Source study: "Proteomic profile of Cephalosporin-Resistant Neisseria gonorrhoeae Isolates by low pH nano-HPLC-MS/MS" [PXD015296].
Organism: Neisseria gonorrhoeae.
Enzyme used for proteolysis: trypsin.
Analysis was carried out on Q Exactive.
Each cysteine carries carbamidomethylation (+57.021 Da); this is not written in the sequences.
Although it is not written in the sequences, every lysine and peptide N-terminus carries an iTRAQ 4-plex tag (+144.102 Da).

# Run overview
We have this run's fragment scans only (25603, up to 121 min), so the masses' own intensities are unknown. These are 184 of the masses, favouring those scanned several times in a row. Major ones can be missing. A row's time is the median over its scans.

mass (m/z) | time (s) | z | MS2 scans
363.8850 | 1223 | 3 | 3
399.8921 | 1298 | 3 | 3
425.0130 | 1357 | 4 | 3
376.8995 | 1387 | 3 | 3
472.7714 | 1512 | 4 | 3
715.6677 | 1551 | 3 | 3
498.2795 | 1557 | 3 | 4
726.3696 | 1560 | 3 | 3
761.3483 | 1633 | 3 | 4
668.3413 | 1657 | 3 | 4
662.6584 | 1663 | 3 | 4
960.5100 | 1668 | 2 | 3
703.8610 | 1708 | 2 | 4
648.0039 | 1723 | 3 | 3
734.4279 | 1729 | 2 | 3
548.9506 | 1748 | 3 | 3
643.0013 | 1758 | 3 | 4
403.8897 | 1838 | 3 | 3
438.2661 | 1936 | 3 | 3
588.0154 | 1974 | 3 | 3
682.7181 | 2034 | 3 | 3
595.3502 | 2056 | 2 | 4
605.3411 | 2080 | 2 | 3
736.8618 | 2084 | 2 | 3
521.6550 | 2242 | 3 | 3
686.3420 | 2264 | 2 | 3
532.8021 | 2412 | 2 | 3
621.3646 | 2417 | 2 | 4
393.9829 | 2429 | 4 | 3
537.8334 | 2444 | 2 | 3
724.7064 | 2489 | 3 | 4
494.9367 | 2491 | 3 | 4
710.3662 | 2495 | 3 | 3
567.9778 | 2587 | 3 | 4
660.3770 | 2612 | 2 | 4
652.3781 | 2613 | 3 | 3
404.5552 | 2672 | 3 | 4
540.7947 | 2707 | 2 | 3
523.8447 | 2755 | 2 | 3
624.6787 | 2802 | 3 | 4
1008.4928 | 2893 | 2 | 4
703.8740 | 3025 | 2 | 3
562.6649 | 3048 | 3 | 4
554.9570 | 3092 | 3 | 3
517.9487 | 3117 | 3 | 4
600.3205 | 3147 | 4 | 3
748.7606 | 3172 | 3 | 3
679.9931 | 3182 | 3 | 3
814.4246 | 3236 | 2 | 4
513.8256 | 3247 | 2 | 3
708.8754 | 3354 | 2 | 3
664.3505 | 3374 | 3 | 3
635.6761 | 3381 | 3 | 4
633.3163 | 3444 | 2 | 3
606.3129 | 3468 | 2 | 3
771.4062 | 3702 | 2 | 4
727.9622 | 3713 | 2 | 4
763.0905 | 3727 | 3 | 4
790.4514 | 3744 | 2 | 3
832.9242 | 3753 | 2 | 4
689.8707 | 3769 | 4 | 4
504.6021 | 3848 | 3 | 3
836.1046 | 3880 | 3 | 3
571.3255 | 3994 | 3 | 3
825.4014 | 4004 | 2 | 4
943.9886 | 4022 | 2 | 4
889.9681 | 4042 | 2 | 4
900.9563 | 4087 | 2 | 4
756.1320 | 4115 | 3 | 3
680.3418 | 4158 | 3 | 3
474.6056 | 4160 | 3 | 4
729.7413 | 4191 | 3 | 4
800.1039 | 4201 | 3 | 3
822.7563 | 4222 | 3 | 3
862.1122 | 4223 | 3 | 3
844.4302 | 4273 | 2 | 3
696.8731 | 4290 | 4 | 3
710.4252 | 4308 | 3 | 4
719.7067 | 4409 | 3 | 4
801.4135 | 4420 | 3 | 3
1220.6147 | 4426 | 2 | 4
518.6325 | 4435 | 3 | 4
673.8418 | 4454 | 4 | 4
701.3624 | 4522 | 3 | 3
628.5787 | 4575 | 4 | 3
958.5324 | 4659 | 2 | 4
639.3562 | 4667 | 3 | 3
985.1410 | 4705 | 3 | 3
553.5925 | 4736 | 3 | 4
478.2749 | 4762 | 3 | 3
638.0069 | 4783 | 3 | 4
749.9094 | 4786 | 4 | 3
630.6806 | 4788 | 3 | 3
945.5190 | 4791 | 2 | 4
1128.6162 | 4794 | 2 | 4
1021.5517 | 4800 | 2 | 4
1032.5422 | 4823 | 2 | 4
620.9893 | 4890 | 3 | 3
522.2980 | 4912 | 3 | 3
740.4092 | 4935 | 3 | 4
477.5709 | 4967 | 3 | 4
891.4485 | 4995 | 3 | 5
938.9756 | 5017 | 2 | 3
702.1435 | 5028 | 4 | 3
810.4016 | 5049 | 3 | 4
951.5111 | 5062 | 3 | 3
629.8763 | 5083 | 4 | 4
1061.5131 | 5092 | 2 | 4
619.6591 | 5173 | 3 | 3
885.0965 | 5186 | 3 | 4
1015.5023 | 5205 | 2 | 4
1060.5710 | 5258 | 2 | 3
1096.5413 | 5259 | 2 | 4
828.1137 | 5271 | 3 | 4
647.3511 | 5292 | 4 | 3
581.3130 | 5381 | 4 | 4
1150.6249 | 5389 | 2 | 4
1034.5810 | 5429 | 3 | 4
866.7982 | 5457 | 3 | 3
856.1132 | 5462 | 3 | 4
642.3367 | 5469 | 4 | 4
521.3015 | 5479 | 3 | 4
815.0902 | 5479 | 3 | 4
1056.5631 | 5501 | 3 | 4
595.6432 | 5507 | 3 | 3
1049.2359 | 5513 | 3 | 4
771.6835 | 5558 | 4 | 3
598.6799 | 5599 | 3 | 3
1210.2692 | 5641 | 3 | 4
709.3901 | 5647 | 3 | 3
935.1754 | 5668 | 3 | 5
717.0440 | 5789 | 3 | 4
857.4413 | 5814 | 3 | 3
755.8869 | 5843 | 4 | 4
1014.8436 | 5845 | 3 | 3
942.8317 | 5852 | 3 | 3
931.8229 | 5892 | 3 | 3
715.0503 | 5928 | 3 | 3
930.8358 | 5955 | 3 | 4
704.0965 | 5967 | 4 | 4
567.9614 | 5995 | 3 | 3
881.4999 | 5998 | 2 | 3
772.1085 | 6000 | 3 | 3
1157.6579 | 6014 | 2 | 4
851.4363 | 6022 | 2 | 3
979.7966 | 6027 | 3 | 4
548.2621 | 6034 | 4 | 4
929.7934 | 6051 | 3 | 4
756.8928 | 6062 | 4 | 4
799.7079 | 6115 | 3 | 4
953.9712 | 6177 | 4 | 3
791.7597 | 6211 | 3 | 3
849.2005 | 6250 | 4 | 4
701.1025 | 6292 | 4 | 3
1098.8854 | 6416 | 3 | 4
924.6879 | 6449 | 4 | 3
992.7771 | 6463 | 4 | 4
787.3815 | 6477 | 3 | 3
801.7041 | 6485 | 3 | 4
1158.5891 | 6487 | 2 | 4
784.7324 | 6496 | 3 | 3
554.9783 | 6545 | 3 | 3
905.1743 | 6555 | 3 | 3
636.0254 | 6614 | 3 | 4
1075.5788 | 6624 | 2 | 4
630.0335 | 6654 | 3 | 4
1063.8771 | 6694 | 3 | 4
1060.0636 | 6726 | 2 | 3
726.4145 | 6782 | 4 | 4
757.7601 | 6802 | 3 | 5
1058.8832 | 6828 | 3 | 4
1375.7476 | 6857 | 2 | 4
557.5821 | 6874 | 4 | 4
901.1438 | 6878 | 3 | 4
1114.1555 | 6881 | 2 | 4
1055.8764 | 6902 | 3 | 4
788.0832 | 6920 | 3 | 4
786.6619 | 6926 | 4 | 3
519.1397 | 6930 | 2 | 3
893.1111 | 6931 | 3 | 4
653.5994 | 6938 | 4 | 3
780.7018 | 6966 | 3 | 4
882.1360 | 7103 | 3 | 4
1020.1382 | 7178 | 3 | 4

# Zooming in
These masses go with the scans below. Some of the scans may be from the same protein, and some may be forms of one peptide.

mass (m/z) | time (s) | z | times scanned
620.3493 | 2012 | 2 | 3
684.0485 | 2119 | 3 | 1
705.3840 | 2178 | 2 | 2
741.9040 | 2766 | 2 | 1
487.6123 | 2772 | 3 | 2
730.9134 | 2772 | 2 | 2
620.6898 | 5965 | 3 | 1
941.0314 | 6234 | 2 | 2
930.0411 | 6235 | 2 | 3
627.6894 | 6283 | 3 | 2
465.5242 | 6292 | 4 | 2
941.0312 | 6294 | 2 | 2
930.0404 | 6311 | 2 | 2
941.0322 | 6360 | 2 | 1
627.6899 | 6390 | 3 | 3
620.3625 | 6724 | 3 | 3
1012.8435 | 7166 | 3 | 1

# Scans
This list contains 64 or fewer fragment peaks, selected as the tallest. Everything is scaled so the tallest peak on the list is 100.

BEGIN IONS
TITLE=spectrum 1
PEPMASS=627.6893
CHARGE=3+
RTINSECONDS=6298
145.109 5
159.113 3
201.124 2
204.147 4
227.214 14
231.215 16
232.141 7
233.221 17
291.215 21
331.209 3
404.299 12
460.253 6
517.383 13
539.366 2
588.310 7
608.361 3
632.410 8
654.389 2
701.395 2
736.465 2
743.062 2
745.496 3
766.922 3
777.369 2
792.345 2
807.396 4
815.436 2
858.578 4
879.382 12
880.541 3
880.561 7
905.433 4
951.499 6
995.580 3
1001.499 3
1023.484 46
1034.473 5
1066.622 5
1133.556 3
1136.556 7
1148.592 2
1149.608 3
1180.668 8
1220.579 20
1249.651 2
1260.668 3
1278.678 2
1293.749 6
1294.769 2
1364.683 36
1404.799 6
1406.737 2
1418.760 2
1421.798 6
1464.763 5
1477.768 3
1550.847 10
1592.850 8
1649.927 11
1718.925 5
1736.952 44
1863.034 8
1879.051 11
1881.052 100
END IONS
Interpretation: SVEQLNADLLDLLK + a sodium ion in place of a proton (+21.982 Da) (site open)
How sure: very likely
Competing matches: none
Assignments: 291.22: y1+, 404.30: y2+, 517.38: y3+, 632.41: y4+, 745.50: y5+, 858.58: y6+, 995.58: y7+, 1066.62: y8+, 1180.67: y9+, 1293.75: y10+, 1421.80: y11+, 1550.85: y12+, 1649.93: y13+, 232.14: b1+, 331.21: b2+, 460.25: b3+, 588.31: b4+, 701.40: b5+, 815.44: b6+, 1023.48: b8+, 1136.56: b9+, 1249.65: b10+, 1364.68: b11+, 1477.77: b12+, 766.92: y12-H2O++, 204.15: a1+, 1881.05: precursor+, 145.11: tag ion

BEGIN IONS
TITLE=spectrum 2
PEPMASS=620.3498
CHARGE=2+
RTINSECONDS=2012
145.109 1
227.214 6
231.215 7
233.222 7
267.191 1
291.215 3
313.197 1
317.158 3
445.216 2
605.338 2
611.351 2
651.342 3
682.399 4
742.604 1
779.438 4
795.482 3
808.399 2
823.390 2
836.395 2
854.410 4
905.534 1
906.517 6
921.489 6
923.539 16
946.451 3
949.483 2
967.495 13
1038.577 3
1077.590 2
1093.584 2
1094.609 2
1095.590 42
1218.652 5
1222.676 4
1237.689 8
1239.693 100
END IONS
Interpretation: GGWDLYLK
How sure: toss-up
Competing matches: none
Assignments: 291.22: y1+, 795.48: y5+, 1038.58: y7+, 836.40: b6+, 949.48: b7+, 611.35: precursor-H2O++, 1239.69: precursor+, 145.11: tag ion

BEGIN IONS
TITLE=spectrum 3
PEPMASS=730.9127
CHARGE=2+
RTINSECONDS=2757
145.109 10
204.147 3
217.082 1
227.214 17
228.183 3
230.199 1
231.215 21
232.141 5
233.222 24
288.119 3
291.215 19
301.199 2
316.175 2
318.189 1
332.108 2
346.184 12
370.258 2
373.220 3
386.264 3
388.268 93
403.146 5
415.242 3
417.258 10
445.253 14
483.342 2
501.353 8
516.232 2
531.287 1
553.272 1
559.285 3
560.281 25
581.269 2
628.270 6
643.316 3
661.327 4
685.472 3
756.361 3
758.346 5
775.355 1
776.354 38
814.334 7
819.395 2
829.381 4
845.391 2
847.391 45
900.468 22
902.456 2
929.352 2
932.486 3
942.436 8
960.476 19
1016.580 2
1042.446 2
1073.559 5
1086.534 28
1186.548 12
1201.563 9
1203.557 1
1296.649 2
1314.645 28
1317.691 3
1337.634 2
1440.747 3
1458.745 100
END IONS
Interpretation: SNVDTDAIIPK
How sure: near certain
Competing matches: none
Assignments: 291.22: y1+, 388.27: y2+, 501.35: y3+, 685.47: y5+, 1016.58: y8+, 232.14: b1+, 346.18: b2+, 445.25: b3+, 560.28: b4+, 661.33: b5+, 776.35: b6+, 847.39: b7+, 960.48: b8+, 1073.56: b9+, 370.26: y2-H2O+, 483.34: y3-H2O+, 643.32: b5-H2O+, 758.35: b6-H2O+, 829.38: b7-H2O+, 204.15: a1+, 318.19: a2+, 417.26: a3+, 819.40: a7+, 932.49: a8+, 217.08: int DT, 288.12: int TDA, 332.11: int DTD, 403.15: int DTDA, 145.11: tag ion

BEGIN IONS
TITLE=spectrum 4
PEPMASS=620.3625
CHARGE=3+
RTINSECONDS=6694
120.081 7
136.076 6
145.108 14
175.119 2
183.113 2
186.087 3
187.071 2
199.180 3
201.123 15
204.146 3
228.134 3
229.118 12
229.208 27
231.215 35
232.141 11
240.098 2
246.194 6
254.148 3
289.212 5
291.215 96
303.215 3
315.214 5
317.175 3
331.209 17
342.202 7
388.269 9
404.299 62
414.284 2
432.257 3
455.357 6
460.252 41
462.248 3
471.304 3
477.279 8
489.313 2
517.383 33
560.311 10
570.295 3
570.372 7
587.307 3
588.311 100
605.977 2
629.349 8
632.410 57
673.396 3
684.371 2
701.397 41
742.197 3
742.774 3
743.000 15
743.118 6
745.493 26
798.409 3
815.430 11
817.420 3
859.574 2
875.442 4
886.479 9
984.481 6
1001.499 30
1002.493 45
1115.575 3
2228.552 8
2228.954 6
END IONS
Relative to scan 1, the neutral mass is about 21.98 Da lighter. Recurring here: scan 1's b4+, b5+, b6+, y1+, y2+, y3+, y4+ and y5+. Shifted by that mass: scan 1's b8+ to 1001.50.
Interpretation: SVEQLNADLLDLLK
How sure: near certain
Competing matches: none
Assignments: 291.22: y1+, 404.30: y2+, 517.38: y3+, 632.41: y4+, 745.49: y5+, 232.14: b1+, 331.21: b2+, 460.25: b3+, 588.31: b4+, 701.40: b5+, 815.43: b6+, 886.48: b7+, 1001.50: b8+, 570.30: b4-H2O+, 684.37: b5-NH3+, 798.41: b6-NH3+, 984.48: b8-NH3+, 204.15: a1+, 303.22: a2+, 432.26: a3+, 673.40: a5+, 186.09: int NA, 187.07: int AD, 201.12: int VE-CO, 228.13: int LN, 229.12: int VE, 342.20: int DLL, 145.11: tag ion

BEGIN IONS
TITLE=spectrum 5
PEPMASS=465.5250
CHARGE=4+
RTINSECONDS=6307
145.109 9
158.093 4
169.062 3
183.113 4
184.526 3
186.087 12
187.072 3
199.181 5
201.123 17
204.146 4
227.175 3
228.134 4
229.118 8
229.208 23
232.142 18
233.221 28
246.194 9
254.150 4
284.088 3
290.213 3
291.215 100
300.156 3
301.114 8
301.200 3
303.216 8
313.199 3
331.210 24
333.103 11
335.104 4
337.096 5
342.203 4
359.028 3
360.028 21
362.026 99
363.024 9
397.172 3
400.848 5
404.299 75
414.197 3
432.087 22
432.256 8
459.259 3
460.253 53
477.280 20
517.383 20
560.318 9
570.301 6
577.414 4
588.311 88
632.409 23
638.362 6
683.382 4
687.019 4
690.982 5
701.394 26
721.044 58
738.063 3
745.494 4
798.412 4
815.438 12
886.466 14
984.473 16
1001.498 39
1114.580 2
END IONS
The same neutral mass as scan 4, at another charge, but 6 min earlier. Shared peaks include scan 4's b5+, b6+, b8+, y1+, y2+, y3+, y4+ and y5+.
Interpretation: SVEQLNADLLDLLK
How sure: near certain
Competing matches: none
Assignments: 291.22: y1+, 404.30: y2+, 517.38: y3+, 632.41: y4+, 745.49: y5+, 232.14: b1+, 331.21: b2+, 460.25: b3+, 588.31: b4+, 701.39: b5+, 815.44: b6+, 1001.50: b8+, 1114.58: b9+, 313.20: b2-H2O+, 570.30: b4-H2O+, 683.38: b5-H2O+, 798.41: b6-NH3+, 984.47: b8-NH3+, 204.15: a1+, 303.22: a2+, 432.26: a3+, 560.32: a4+, 158.09: int NA-CO, 186.09: int NA, 187.07: int AD, 199.18: int LL-CO, 201.12: int VE-CO, 227.18: int LL, 228.13: int LN, 229.12: int VE, 300.16: int ADL, 301.11: int NAD, 342.20: int DLL, 414.20: int LNAD, 145.11: tag ion

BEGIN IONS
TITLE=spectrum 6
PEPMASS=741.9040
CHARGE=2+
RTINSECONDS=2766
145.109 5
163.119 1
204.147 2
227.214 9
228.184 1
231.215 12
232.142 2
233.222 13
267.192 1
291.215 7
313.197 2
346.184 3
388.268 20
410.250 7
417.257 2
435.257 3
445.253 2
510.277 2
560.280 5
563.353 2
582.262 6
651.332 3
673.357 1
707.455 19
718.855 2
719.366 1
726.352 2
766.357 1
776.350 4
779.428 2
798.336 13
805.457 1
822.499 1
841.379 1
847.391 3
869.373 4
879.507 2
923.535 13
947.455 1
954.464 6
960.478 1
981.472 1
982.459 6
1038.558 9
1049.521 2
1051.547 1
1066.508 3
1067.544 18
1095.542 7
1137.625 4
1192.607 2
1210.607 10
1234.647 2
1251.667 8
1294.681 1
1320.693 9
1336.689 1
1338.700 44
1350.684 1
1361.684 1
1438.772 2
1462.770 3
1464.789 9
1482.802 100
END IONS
Interpretation: no peptide assigned

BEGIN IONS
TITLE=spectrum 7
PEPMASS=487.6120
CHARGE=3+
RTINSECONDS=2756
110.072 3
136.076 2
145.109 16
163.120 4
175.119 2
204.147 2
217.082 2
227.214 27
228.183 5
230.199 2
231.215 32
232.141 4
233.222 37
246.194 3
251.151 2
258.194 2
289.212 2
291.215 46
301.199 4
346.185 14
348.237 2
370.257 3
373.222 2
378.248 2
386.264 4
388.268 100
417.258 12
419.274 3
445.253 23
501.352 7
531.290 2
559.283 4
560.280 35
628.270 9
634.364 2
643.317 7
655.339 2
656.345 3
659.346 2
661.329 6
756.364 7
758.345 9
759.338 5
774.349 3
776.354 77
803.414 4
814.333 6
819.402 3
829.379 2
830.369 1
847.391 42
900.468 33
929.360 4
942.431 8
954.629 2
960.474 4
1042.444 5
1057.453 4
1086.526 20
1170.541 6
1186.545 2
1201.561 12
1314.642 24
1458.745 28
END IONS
The same neutral mass as scan 3, in a different charge state and at about the same time. The peaks in common include that scan's b4+, b5+, b6+, b7+, b8+, y1+, y2+ and y3+.
Interpretation: SNVDTDAIIPK
How sure: near certain
Competing matches: none
Assignments: 291.22: y1+, 388.27: y2+, 501.35: y3+, 232.14: b1+, 346.19: b2+, 445.25: b3+, 560.28: b4+, 661.33: b5+, 776.35: b6+, 847.39: b7+, 960.47: b8+, 370.26: y2-H2O+, 643.32: b5-H2O+, 758.35: b6-H2O+, 829.38: b7-H2O+, 830.37: b7-NH3+, 204.15: a1+, 417.26: a3+, 819.40: a7+, 217.08: int DT, 145.11: tag ion

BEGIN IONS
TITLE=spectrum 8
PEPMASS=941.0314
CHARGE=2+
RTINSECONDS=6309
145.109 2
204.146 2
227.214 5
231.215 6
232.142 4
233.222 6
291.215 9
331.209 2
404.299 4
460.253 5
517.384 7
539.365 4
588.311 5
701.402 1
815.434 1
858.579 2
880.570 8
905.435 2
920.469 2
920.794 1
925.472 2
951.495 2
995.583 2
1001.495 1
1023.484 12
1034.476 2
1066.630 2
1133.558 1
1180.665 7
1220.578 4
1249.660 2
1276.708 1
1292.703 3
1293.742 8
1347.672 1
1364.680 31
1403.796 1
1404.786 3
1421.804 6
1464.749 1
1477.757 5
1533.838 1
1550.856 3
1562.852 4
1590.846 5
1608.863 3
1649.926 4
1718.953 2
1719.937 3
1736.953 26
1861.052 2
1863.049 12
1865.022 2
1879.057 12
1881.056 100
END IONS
The same neutral mass as scan 1, at another charge and at about the same time. The peaks in common include scan 1's y6+, y7+, y8+, y9+, y10+, y11+, y12+ and y13+.
Interpretation: SVEQLNADLLDLLK + a sodium ion in place of a proton (+21.982 Da) (site open)
How sure: very likely
Competing matches: none
Assignments: 291.22: y1+, 404.30: y2+, 517.38: y3+, 858.58: y6+, 995.58: y7+, 1066.63: y8+, 1180.67: y9+, 1293.74: y10+, 1421.80: y11+, 1550.86: y12+, 1649.93: y13+, 232.14: b1+, 331.21: b2+, 460.25: b3+, 588.31: b4+, 701.40: b5+, 815.43: b6+, 1023.48: b8+, 1249.66: b10+, 1364.68: b11+, 1477.76: b12+, 1590.85: b13+, 1403.80: y11-H2O+, 1404.79: y11-NH3+, 1533.84: y12-NH3+, 204.15: a1+, 1562.85: a13+, 1881.06: precursor+, 145.11: tag ion

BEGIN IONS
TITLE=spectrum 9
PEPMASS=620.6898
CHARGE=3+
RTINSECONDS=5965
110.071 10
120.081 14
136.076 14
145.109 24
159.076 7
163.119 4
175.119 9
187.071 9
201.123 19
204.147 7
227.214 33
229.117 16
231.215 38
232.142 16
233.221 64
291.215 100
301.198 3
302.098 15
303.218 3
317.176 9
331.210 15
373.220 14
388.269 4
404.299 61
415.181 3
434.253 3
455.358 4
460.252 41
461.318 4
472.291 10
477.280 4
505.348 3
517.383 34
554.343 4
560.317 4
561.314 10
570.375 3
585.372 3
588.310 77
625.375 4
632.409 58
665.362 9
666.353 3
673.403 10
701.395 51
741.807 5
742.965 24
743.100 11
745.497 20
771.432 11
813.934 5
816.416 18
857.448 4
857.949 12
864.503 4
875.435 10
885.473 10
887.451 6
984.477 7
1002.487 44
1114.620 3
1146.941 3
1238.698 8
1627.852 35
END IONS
Relative to scan 5, the neutral mass is about 0.98 Da heavier. Shared peaks include that scan's b3+, b4+, b5+, y1+, y2+, y3+, y4+ and y5+. Shifted by that mass: scan 5's b6+ to 816.42, b8+ to 1002.49.
Interpretation: SVEQLN[+0.9840]ADLLDLLK
How sure: near certain
Competing matches: none
Assignments: 291.22: y1+, 404.30: y2+, 517.38: y3+, 632.41: y4+, 745.50: y5+, 232.14: b1+, 331.21: b2+, 460.25: b3+, 588.31: b4+, 701.40: b5+, 816.42: b6+, 887.45: b7+, 1002.49: b8+, 984.48: b8-H2O+, 204.15: a1+, 303.22: a2+, 560.32: a4+, 673.40: a5+, 159.08: int N[+0.9840]A-CO, 187.07: int N[+0.9840]A, 201.12: int VE-CO, 229.12: int VE, 302.10: int N[+0.9840]AD, 415.18: int LN[+0.9840]AD, 145.11: tag ion

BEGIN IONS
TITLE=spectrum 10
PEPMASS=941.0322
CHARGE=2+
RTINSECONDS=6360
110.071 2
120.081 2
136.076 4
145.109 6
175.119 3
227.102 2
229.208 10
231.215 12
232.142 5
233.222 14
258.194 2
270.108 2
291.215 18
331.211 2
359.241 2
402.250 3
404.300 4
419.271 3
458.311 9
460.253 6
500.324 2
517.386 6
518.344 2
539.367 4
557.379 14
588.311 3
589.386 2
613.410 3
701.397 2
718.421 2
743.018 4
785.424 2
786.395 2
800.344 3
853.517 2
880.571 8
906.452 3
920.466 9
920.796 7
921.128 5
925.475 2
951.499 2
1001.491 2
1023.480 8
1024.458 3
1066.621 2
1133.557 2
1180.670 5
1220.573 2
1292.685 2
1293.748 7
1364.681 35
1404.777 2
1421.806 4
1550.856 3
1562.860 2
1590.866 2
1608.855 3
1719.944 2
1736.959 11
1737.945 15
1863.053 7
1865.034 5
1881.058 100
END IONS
The same precursor as scan 8. A modification may sit on another residue here, which would move the fragments between the two sites. Recurring here: scan 8's y1+, y2+, y3+, y8+, y9+, y10+, y11+ and y12+.
Interpretation: SVEQLNADLLDLLK with a sodium ion in place of a proton (+21.982 Da) (unlocalised)
How sure: very likely
Competing matches: none
Assignments: 291.22: y1+, 404.30: y2+, 517.39: y3+, 880.57: y6+, 1066.62: y8+, 1180.67: y9+, 1293.75: y10+, 1421.81: y11+, 1550.86: y12+, 232.14: b1+, 331.21: b2+, 460.25: b3+, 588.31: b4+, 701.40: b5+, 1364.68: b11+, 1590.87: b13+, 1404.78: y11-NH3+, 1562.86: a13+, 1881.06: precursor+, 145.11: tag ion

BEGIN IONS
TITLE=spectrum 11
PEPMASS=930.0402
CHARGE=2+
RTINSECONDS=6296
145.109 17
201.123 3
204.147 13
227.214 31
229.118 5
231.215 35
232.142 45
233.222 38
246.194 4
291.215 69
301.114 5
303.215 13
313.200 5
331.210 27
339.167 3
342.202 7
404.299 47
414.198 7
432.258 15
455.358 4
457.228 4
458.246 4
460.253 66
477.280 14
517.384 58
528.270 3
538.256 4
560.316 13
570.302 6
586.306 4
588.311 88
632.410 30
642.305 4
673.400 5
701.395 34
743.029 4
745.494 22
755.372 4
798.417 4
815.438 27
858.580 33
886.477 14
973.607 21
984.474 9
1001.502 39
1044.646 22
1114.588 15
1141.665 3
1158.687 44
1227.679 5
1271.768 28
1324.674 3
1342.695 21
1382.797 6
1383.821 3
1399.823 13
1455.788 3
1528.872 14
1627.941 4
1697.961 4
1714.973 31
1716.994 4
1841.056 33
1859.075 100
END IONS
The same neutral mass as scan 4, in a different charge state, but 7 min earlier. Shared peaks include scan 4's b6+, b7+, b8+, y1+, y2+, y3+, y4+ and y5+.
Interpretation: SVEQLNADLLDLLK
How sure: near certain
Competing matches: none
Assignments: 291.22: y1+, 404.30: y2+, 517.38: y3+, 632.41: y4+, 745.49: y5+, 858.58: y6+, 973.61: y7+, 1044.65: y8+, 1158.69: y9+, 1271.77: y10+, 1399.82: y11+, 1528.87: y12+, 1627.94: y13+, 232.14: b1+, 331.21: b2+, 460.25: b3+, 588.31: b4+, 701.40: b5+, 815.44: b6+, 886.48: b7+, 1001.50: b8+, 1114.59: b9+, 1227.68: b10+, 1342.70: b11+, 1455.79: b12+, 1141.67: y9-NH3+, 1382.80: y11-NH3+, 313.20: b2-H2O+, 570.30: b4-H2O+, 798.42: b6-NH3+, 984.47: b8-NH3+, 204.15: a1+, 303.22: a2+, 432.26: a3+, 560.32: a4+, 673.40: a5+, 1859.08: precursor+, 201.12: int VE-CO, 229.12: int VE, 301.11: int NAD, 342.20: int DLL, 414.20: int LNAD, 457.23: int DLLD, 145.11: tag ion

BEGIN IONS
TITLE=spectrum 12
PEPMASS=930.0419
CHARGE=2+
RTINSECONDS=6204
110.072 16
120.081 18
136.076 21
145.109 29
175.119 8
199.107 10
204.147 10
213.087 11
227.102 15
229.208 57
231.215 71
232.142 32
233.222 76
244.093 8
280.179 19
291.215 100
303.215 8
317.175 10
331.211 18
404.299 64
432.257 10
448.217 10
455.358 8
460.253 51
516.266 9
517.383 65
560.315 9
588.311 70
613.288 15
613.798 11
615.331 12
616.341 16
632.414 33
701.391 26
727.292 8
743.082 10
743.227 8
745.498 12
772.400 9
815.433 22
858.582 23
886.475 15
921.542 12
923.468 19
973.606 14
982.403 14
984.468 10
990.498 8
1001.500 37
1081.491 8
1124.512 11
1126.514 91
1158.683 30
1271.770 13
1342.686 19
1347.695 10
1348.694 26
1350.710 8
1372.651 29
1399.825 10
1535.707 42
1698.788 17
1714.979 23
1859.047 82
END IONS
Same neutral mass as scan 5, in a different charge state, but 2 min earlier. Recurring here: that scan's b5+, b6+, b8+, y1+, y2+, y3+, y4+ and y5+.
Interpretation: SVEQLNADLLDLLK
How sure: near certain
Competing matches: none
Assignments: 291.22: y1+, 404.30: y2+, 517.38: y3+, 632.41: y4+, 745.50: y5+, 858.58: y6+, 973.61: y7+, 1158.68: y9+, 1271.77: y10+, 1399.83: y11+, 232.14: b1+, 331.21: b2+, 460.25: b3+, 588.31: b4+, 701.39: b5+, 815.43: b6+, 886.48: b7+, 1001.50: b8+, 1342.69: b11+, 984.47: b8-NH3+, 204.15: a1+, 303.22: a2+, 432.26: a3+, 560.32: a4+, 145.11: tag ion

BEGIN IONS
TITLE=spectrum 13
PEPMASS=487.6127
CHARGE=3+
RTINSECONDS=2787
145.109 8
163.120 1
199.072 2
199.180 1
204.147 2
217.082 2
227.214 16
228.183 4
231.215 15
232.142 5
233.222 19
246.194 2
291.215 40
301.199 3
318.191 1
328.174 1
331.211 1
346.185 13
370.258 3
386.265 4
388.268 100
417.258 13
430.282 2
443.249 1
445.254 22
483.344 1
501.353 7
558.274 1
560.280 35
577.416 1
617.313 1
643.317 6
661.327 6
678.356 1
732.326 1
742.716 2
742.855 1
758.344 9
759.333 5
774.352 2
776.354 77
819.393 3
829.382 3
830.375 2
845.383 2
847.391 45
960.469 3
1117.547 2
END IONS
Same precursor as scan 7. Shared peaks include scan 7's b4+, b5+, b6+, b7+, b8+, y1+, y2+ and y3+.
Interpretation: SNVDTDAIIPK
How sure: near certain
Competing matches: none
Assignments: 291.22: y1+, 388.27: y2+, 501.35: y3+, 232.14: b1+, 346.19: b2+, 445.25: b3+, 560.28: b4+, 661.33: b5+, 776.35: b6+, 847.39: b7+, 960.47: b8+, 370.26: y2-H2O+, 483.34: y3-H2O+, 328.17: b2-H2O+, 643.32: b5-H2O+, 758.34: b6-H2O+, 759.33: b6-NH3+, 829.38: b7-H2O+, 204.15: a1+, 318.19: a2+, 417.26: a3+, 819.39: a7+, 199.07: int DT-H2O, 217.08: int DT, 145.11: tag ion

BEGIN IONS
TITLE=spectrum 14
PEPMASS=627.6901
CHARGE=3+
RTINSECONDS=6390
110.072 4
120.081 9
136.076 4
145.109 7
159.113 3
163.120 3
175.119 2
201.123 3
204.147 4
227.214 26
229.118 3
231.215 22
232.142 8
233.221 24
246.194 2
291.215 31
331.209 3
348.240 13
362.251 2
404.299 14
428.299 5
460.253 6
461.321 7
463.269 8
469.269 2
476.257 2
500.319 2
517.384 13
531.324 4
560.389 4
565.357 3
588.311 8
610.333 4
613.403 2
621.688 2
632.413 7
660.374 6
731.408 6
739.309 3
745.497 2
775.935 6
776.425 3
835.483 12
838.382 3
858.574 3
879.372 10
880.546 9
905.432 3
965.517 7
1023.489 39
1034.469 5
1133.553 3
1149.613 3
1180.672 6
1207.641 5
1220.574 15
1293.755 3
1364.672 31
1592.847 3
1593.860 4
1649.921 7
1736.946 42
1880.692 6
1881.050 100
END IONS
Same neutral mass as scan 8, in a different charge state. Recurring here: that scan's b11+, y1+, y2+, y3+, y6+, y9+, y10+ and y13+.
Interpretation: SVEQLNADLLDLLK with a sodium ion in place of a proton (+21.982 Da) (unlocalised)
How sure: very likely
Competing matches: none
Assignments: 291.22: y1+, 404.30: y2+, 517.38: y3+, 632.41: y4+, 745.50: y5+, 858.57: y6+, 1180.67: y9+, 1293.76: y10+, 775.94: y12++, 1649.92: y13+, 232.14: b1+, 331.21: b2+, 460.25: b3+, 588.31: b4+, 1023.49: b8+, 1364.67: b11+, 204.15: a1+, 621.69: precursor-H2O+++, 1881.05: precursor+, 145.11: tag ion

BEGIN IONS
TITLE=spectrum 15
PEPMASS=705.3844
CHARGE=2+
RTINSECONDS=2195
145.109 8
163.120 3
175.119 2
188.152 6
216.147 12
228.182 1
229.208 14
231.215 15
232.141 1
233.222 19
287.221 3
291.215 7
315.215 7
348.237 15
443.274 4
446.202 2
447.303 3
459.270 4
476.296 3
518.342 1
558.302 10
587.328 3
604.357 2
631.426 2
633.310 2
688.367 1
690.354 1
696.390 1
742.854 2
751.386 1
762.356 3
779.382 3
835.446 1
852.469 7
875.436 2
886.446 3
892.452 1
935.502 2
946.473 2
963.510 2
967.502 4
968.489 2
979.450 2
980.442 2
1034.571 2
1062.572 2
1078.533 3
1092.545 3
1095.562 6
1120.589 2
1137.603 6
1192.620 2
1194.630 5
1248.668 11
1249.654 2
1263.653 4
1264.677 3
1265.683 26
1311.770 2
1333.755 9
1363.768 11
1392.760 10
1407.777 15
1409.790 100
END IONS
Interpretation: AVQDFTQQGK
How sure: near certain
Competing matches: none
Assignments: 291.22: y1+, 348.24: y2+, 476.30: y3+, 604.36: y4+, 852.47: y6+, 967.50: y7+, 1095.56: y8+, 1194.63: y9+, 216.15: b1+, 315.22: b2+, 443.27: b3+, 558.30: b4+, 459.27: y3-NH3+, 587.33: y4-NH3+, 835.45: y6-NH3+, 1078.53: y8-NH3+, 188.15: a1+, 287.22: a2+, 145.11: tag ion

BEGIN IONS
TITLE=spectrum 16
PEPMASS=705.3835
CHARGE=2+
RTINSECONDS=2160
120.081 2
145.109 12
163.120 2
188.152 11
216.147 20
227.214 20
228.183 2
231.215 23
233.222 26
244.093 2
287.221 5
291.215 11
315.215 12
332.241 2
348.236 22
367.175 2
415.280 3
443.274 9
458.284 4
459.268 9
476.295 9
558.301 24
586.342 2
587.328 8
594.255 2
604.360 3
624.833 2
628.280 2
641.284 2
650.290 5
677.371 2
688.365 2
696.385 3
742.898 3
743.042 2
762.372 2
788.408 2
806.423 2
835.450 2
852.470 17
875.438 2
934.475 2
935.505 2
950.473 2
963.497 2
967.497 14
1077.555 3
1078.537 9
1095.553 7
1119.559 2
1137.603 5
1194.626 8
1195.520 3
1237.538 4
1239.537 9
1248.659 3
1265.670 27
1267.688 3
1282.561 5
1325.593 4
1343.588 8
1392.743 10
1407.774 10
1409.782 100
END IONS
Same precursor as scan 15. The peaks in common include that scan's b4+, y1+, y2+, y3+, y6+, y7+, y8+ and y9+.
Interpretation: AVQDFTQQGK
How sure: near certain
Competing matches: none
Assignments: 291.22: y1+, 348.24: y2+, 476.30: y3+, 852.47: y6+, 967.50: y7+, 1095.55: y8+, 1194.63: y9+, 216.15: b1+, 315.22: b2+, 443.27: b3+, 558.30: b4+, 806.42: b6+, 934.48: b7+, 1119.56: b9+, 458.28: y3-H2O+, 459.27: y3-NH3+, 586.34: y4-H2O+, 587.33: y4-NH3+, 835.45: y6-NH3+, 950.47: y7-NH3+, 1077.56: y8-H2O+, 1078.54: y8-NH3+, 788.41: b6-H2O+, 188.15: a1+, 287.22: a2+, 415.28: a3+, 696.39: precursor-H2O++, 244.09: int QD, 120.08: Imm-F, 145.11: tag ion

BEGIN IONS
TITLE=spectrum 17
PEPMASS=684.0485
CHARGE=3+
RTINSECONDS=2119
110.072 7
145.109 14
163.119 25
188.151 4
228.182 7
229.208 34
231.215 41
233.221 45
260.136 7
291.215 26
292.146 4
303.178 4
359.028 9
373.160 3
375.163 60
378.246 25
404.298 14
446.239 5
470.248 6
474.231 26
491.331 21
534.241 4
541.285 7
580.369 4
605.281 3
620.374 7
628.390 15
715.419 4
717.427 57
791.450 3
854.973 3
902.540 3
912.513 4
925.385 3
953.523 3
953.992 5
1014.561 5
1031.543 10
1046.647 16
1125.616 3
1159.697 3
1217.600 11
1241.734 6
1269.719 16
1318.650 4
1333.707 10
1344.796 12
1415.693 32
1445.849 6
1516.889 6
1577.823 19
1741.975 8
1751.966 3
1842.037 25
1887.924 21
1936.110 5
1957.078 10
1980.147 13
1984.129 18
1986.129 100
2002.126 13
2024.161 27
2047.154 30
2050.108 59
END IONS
Interpretation: M[+15.9949]QNATGQLGKPSELK
How sure: near certain
Competing matches: none
Assignments: 291.22: y1+, 404.30: y2+, 620.37: y4+, 717.43: y5+, 1046.65: y7+, 580.37: y8++, 1344.80: y10+, 1445.85: y11+, 1516.89: y12+, 292.15: b1+, 534.24: b3+, 605.28: b4+, 1333.71: b10+, 1741.98: y14-NH3+, 470.25: b3-CH4SO+, 541.29: b4-CH4SO+, 1269.72: b10-CH4SO+, 145.11: tag ion

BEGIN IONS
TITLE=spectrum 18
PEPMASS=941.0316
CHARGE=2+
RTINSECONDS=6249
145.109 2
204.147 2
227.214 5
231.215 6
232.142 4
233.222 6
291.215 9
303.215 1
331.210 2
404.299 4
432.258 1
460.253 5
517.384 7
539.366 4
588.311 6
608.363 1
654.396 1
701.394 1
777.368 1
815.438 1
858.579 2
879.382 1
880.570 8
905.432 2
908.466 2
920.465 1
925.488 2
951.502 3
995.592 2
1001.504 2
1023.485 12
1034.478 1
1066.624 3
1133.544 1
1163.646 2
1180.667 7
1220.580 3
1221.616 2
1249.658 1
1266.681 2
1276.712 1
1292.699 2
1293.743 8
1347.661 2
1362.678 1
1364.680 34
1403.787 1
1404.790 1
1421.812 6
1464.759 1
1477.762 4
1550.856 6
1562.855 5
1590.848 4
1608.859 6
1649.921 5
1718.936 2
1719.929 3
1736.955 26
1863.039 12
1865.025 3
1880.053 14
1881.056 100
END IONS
Same neutral mass as scan 14, in a different charge state, but 2 min earlier. Recurring here: that scan's b11+, y1+, y2+, y3+, y6+, y9+, y10+ and y13+.
Interpretation: SVEQLNADLLDLLK with a sodium ion in place of a proton (+21.982 Da) (unlocalised)
How sure: very likely
Competing matches: none
Assignments: 291.22: y1+, 404.30: y2+, 517.38: y3+, 858.58: y6+, 995.59: y7+, 1066.62: y8+, 1180.67: y9+, 1293.74: y10+, 1421.81: y11+, 1550.86: y12+, 1649.92: y13+, 232.14: b1+, 331.21: b2+, 460.25: b3+, 588.31: b4+, 701.39: b5+, 815.44: b6+, 1023.49: b8+, 1249.66: b10+, 1364.68: b11+, 1477.76: b12+, 1590.85: b13+, 1163.65: y9-NH3+, 1403.79: y11-H2O+, 1404.79: y11-NH3+, 1347.66: b11-NH3+, 204.15: a1+, 303.22: a2+, 432.26: a3+, 1562.86: a13+, 1881.06: precursor+, 145.11: tag ion

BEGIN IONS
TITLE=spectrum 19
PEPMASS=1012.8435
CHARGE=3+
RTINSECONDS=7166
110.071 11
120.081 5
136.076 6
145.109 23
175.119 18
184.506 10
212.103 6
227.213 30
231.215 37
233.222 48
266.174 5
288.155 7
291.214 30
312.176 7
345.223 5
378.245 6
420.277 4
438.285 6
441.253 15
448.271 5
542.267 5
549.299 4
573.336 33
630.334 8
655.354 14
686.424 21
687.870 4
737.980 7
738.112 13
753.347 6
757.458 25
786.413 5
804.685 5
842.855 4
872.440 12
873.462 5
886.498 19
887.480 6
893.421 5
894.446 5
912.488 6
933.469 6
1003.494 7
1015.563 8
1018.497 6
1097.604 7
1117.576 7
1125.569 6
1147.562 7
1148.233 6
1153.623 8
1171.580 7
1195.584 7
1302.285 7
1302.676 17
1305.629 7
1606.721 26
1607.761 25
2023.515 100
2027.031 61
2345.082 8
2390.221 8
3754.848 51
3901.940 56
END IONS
Interpretation: LSIDLAEQTLTTPGGETFTFDITEHR
How sure: very likely
Competing matches: none
Assignments: 175.12: y1+, 312.18: y2+, 542.27: y4+, 655.35: y5+, 1018.50: y8+, 1606.72: y14+, 345.22: b2+, 573.34: b4+, 686.42: b5+, 757.46: b6+, 886.50: b7+, 753.35: y6-NH3+, 1147.56: y9-H2O+, 1003.49: y18-NH3++, 1097.60: b9-H2O+, 212.10: int PGG, 110.07: Imm-H, 120.08: Imm-F, 145.11: tag ion

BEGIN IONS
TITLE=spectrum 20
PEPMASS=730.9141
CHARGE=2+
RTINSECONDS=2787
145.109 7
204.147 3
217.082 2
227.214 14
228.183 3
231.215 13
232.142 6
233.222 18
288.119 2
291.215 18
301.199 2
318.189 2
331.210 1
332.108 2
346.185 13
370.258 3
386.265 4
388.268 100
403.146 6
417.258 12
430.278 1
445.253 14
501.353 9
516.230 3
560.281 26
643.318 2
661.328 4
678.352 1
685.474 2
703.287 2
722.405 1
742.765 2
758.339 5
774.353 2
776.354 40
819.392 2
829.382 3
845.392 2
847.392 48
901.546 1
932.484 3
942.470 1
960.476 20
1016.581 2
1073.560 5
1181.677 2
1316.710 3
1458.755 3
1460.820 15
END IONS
The same neutral mass as scan 7, at another charge. Shared peaks include that scan's b4+, b5+, b6+, b7+, b8+, y1+, y2+ and y3+.
Interpretation: SNVDTDAIIPK
How sure: near certain
Competing matches: none
Assignments: 291.22: y1+, 388.27: y2+, 501.35: y3+, 685.47: y5+, 901.55: y7+, 1016.58: y8+, 232.14: b1+, 346.19: b2+, 445.25: b3+, 560.28: b4+, 661.33: b5+, 776.35: b6+, 847.39: b7+, 960.48: b8+, 1073.56: b9+, 370.26: y2-H2O+, 643.32: b5-H2O+, 758.34: b6-H2O+, 829.38: b7-H2O+, 942.47: b8-H2O+, 204.15: a1+, 318.19: a2+, 417.26: a3+, 819.39: a7+, 932.48: a8+, 722.41: precursor-NH3++, 1460.82: precursor+, 217.08: int DT, 288.12: int TDA, 332.11: int DTD, 403.15: int DTDA, 145.11: tag ion

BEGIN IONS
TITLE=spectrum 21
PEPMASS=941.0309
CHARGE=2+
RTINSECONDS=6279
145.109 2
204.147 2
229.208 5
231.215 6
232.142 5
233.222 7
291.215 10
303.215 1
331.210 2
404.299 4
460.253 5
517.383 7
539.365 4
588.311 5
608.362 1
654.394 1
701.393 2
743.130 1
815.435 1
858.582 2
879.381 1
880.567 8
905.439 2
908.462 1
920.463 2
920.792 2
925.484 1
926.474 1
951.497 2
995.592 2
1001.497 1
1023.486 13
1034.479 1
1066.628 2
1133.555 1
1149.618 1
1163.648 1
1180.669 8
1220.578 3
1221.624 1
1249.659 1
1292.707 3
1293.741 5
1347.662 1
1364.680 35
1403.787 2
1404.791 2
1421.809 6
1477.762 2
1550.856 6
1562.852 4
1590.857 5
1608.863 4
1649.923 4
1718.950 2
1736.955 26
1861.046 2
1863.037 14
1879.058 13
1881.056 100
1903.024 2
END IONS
The same precursor as scan 8. A modification may sit on another residue here, which would move the fragments between the two sites. The peaks in common include that scan's y3+, y7+, y8+, y9+, y10+, y11+, y12+ and y13+.
Interpretation: SVEQLNADLLDLLK and a sodium ion in place of a proton (+21.982 Da), position not fixed by the fragments
How sure: very likely
Competing matches: none
Assignments: 291.22: y1+, 404.30: y2+, 517.38: y3+, 654.39: y4+, 880.57: y6+, 995.59: y7+, 1066.63: y8+, 1180.67: y9+, 1293.74: y10+, 1421.81: y11+, 1550.86: y12+, 1649.92: y13+, 232.14: b1+, 331.21: b2+, 460.25: b3+, 588.31: b4+, 701.39: b5+, 815.44: b6+, 1001.50: b8+, 1364.68: b11+, 1477.76: b12+, 1590.86: b13+, 1163.65: y9-NH3+, 1404.79: y11-NH3+, 1347.66: b11-NH3+, 204.15: a1+, 303.22: a2+, 1562.85: a13+, 1881.06: precursor+, 145.11: tag ion

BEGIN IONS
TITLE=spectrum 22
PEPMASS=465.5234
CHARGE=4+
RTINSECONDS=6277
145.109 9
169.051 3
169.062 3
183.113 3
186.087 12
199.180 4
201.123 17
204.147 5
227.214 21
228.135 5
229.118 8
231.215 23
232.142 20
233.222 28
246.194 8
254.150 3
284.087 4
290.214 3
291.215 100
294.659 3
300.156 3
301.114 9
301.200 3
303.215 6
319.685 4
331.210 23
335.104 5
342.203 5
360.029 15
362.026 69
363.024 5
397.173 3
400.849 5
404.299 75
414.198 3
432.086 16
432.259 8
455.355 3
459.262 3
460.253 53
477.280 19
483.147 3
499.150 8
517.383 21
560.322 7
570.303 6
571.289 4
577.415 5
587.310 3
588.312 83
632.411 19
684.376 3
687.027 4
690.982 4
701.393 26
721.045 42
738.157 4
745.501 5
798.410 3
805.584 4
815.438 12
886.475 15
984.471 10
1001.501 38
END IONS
The same neutral mass as scan 4, at another charge, but 7 min earlier. Recurring here: that scan's b6+, b7+, b8+, y1+, y2+, y3+, y4+ and y5+.
Interpretation: SVEQLNADLLDLLK
How sure: near certain
Competing matches: none
Assignments: 291.22: y1+, 404.30: y2+, 517.38: y3+, 632.41: y4+, 745.50: y5+, 232.14: b1+, 331.21: b2+, 460.25: b3+, 588.31: b4+, 701.39: b5+, 815.44: b6+, 886.48: b7+, 1001.50: b8+, 570.30: b4-H2O+, 571.29: b4-NH3+, 684.38: b5-NH3+, 798.41: b6-NH3+, 984.47: b8-NH3+, 204.15: a1+, 303.22: a2+, 432.26: a3+, 186.09: int NA, 201.12: int VE-CO, 228.14: int LN, 229.12: int VE, 300.16: int ADL, 301.11: int NAD, 342.20: int DLL, 414.20: int LNAD, 145.11: tag ion

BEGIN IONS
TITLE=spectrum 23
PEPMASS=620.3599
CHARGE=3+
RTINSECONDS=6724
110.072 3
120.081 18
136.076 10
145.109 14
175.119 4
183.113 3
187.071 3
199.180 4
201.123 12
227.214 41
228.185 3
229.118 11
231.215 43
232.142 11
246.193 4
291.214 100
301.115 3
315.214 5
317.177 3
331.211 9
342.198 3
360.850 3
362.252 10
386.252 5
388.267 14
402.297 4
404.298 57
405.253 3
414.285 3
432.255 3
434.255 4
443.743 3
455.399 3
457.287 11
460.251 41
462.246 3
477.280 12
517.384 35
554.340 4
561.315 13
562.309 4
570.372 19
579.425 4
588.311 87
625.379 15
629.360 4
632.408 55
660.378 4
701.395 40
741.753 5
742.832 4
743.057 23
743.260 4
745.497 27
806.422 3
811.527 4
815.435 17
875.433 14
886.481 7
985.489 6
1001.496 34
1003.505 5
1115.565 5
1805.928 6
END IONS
Same neutral mass as scan 22, at another charge, but 7 min later. Shared peaks include that scan's b6+, b7+, b8+, y1+, y2+, y3+, y4+ and y5+.
Interpretation: SVEQLNADLLDLLK
How sure: near certain
Competing matches: none
Assignments: 291.21: y1+, 404.30: y2+, 517.38: y3+, 632.41: y4+, 745.50: y5+, 232.14: b1+, 331.21: b2+, 460.25: b3+, 588.31: b4+, 701.40: b5+, 815.44: b6+, 886.48: b7+, 1001.50: b8+, 432.26: a3+, 187.07: int AD, 201.12: int VE-CO, 229.12: int VE, 301.12: int NAD, 145.11: tag ion

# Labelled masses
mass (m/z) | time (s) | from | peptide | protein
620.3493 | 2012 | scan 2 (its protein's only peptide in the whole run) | GGWDLYLK (only a guess) | cysW, if the peptide is right (rests on one peptide)
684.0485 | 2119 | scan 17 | M[+15.9949]QNATGQLGKPSELK | rpmC
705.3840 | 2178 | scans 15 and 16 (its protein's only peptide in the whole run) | AVQDFTQQGK | ansA (rests on one peptide)
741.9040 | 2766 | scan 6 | unknown | -
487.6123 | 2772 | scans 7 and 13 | SNVDTDAIIPK | leuD
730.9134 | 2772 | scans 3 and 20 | SNVDTDAIIPK | leuD
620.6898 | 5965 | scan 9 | SVEQLN[+0.9840]ADLLDLLK | rpmC
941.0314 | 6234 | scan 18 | SVEQLNADLLDLLK with a sodium ion in place of a proton (+21.982 Da); the site is not settled | rpmC
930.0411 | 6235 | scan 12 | SVEQLNADLLDLLK | rpmC
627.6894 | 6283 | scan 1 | SVEQLNADLLDLLK with a sodium ion in place of a proton (+21.982 Da); the site is not settled | rpmC
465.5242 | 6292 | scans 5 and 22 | SVEQLNADLLDLLK | rpmC
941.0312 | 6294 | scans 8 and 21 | SVEQLNADLLDLLK + a sodium ion in place of a proton (+21.982 Da) (site open) | rpmC
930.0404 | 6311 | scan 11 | SVEQLNADLLDLLK | rpmC
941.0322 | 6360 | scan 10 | SVEQLNADLLDLLK with a sodium ion in place of a proton (+21.982 Da); the site is not settled | rpmC
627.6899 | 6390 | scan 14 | SVEQLNADLLDLLK with a sodium ion in place of a proton (+21.982 Da); the site is not settled | rpmC
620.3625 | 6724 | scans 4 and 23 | SVEQLNADLLDLLK | rpmC
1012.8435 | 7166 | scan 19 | LSIDLAEQTLTTPGGETFTFDITEHR | leuD

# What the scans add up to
- Scans 1, 4, 5, 8, 9, 10, 11, 12, 14, 17, 18, 21, 22 and 23: 2 peptides of Large ribosomal subunit protein uL29 (rpmC, Q5F5T5). These scans cover residues 10-23 and 30-44 of its 63 residues.
- Scans 3, 7, 13, 19 and 20: 2 peptides of 3-isopropylmalate dehydratase small subunit (leuD, Q5F8T3). These scans cover residues 17-27 and 150-175 of its 213 residues.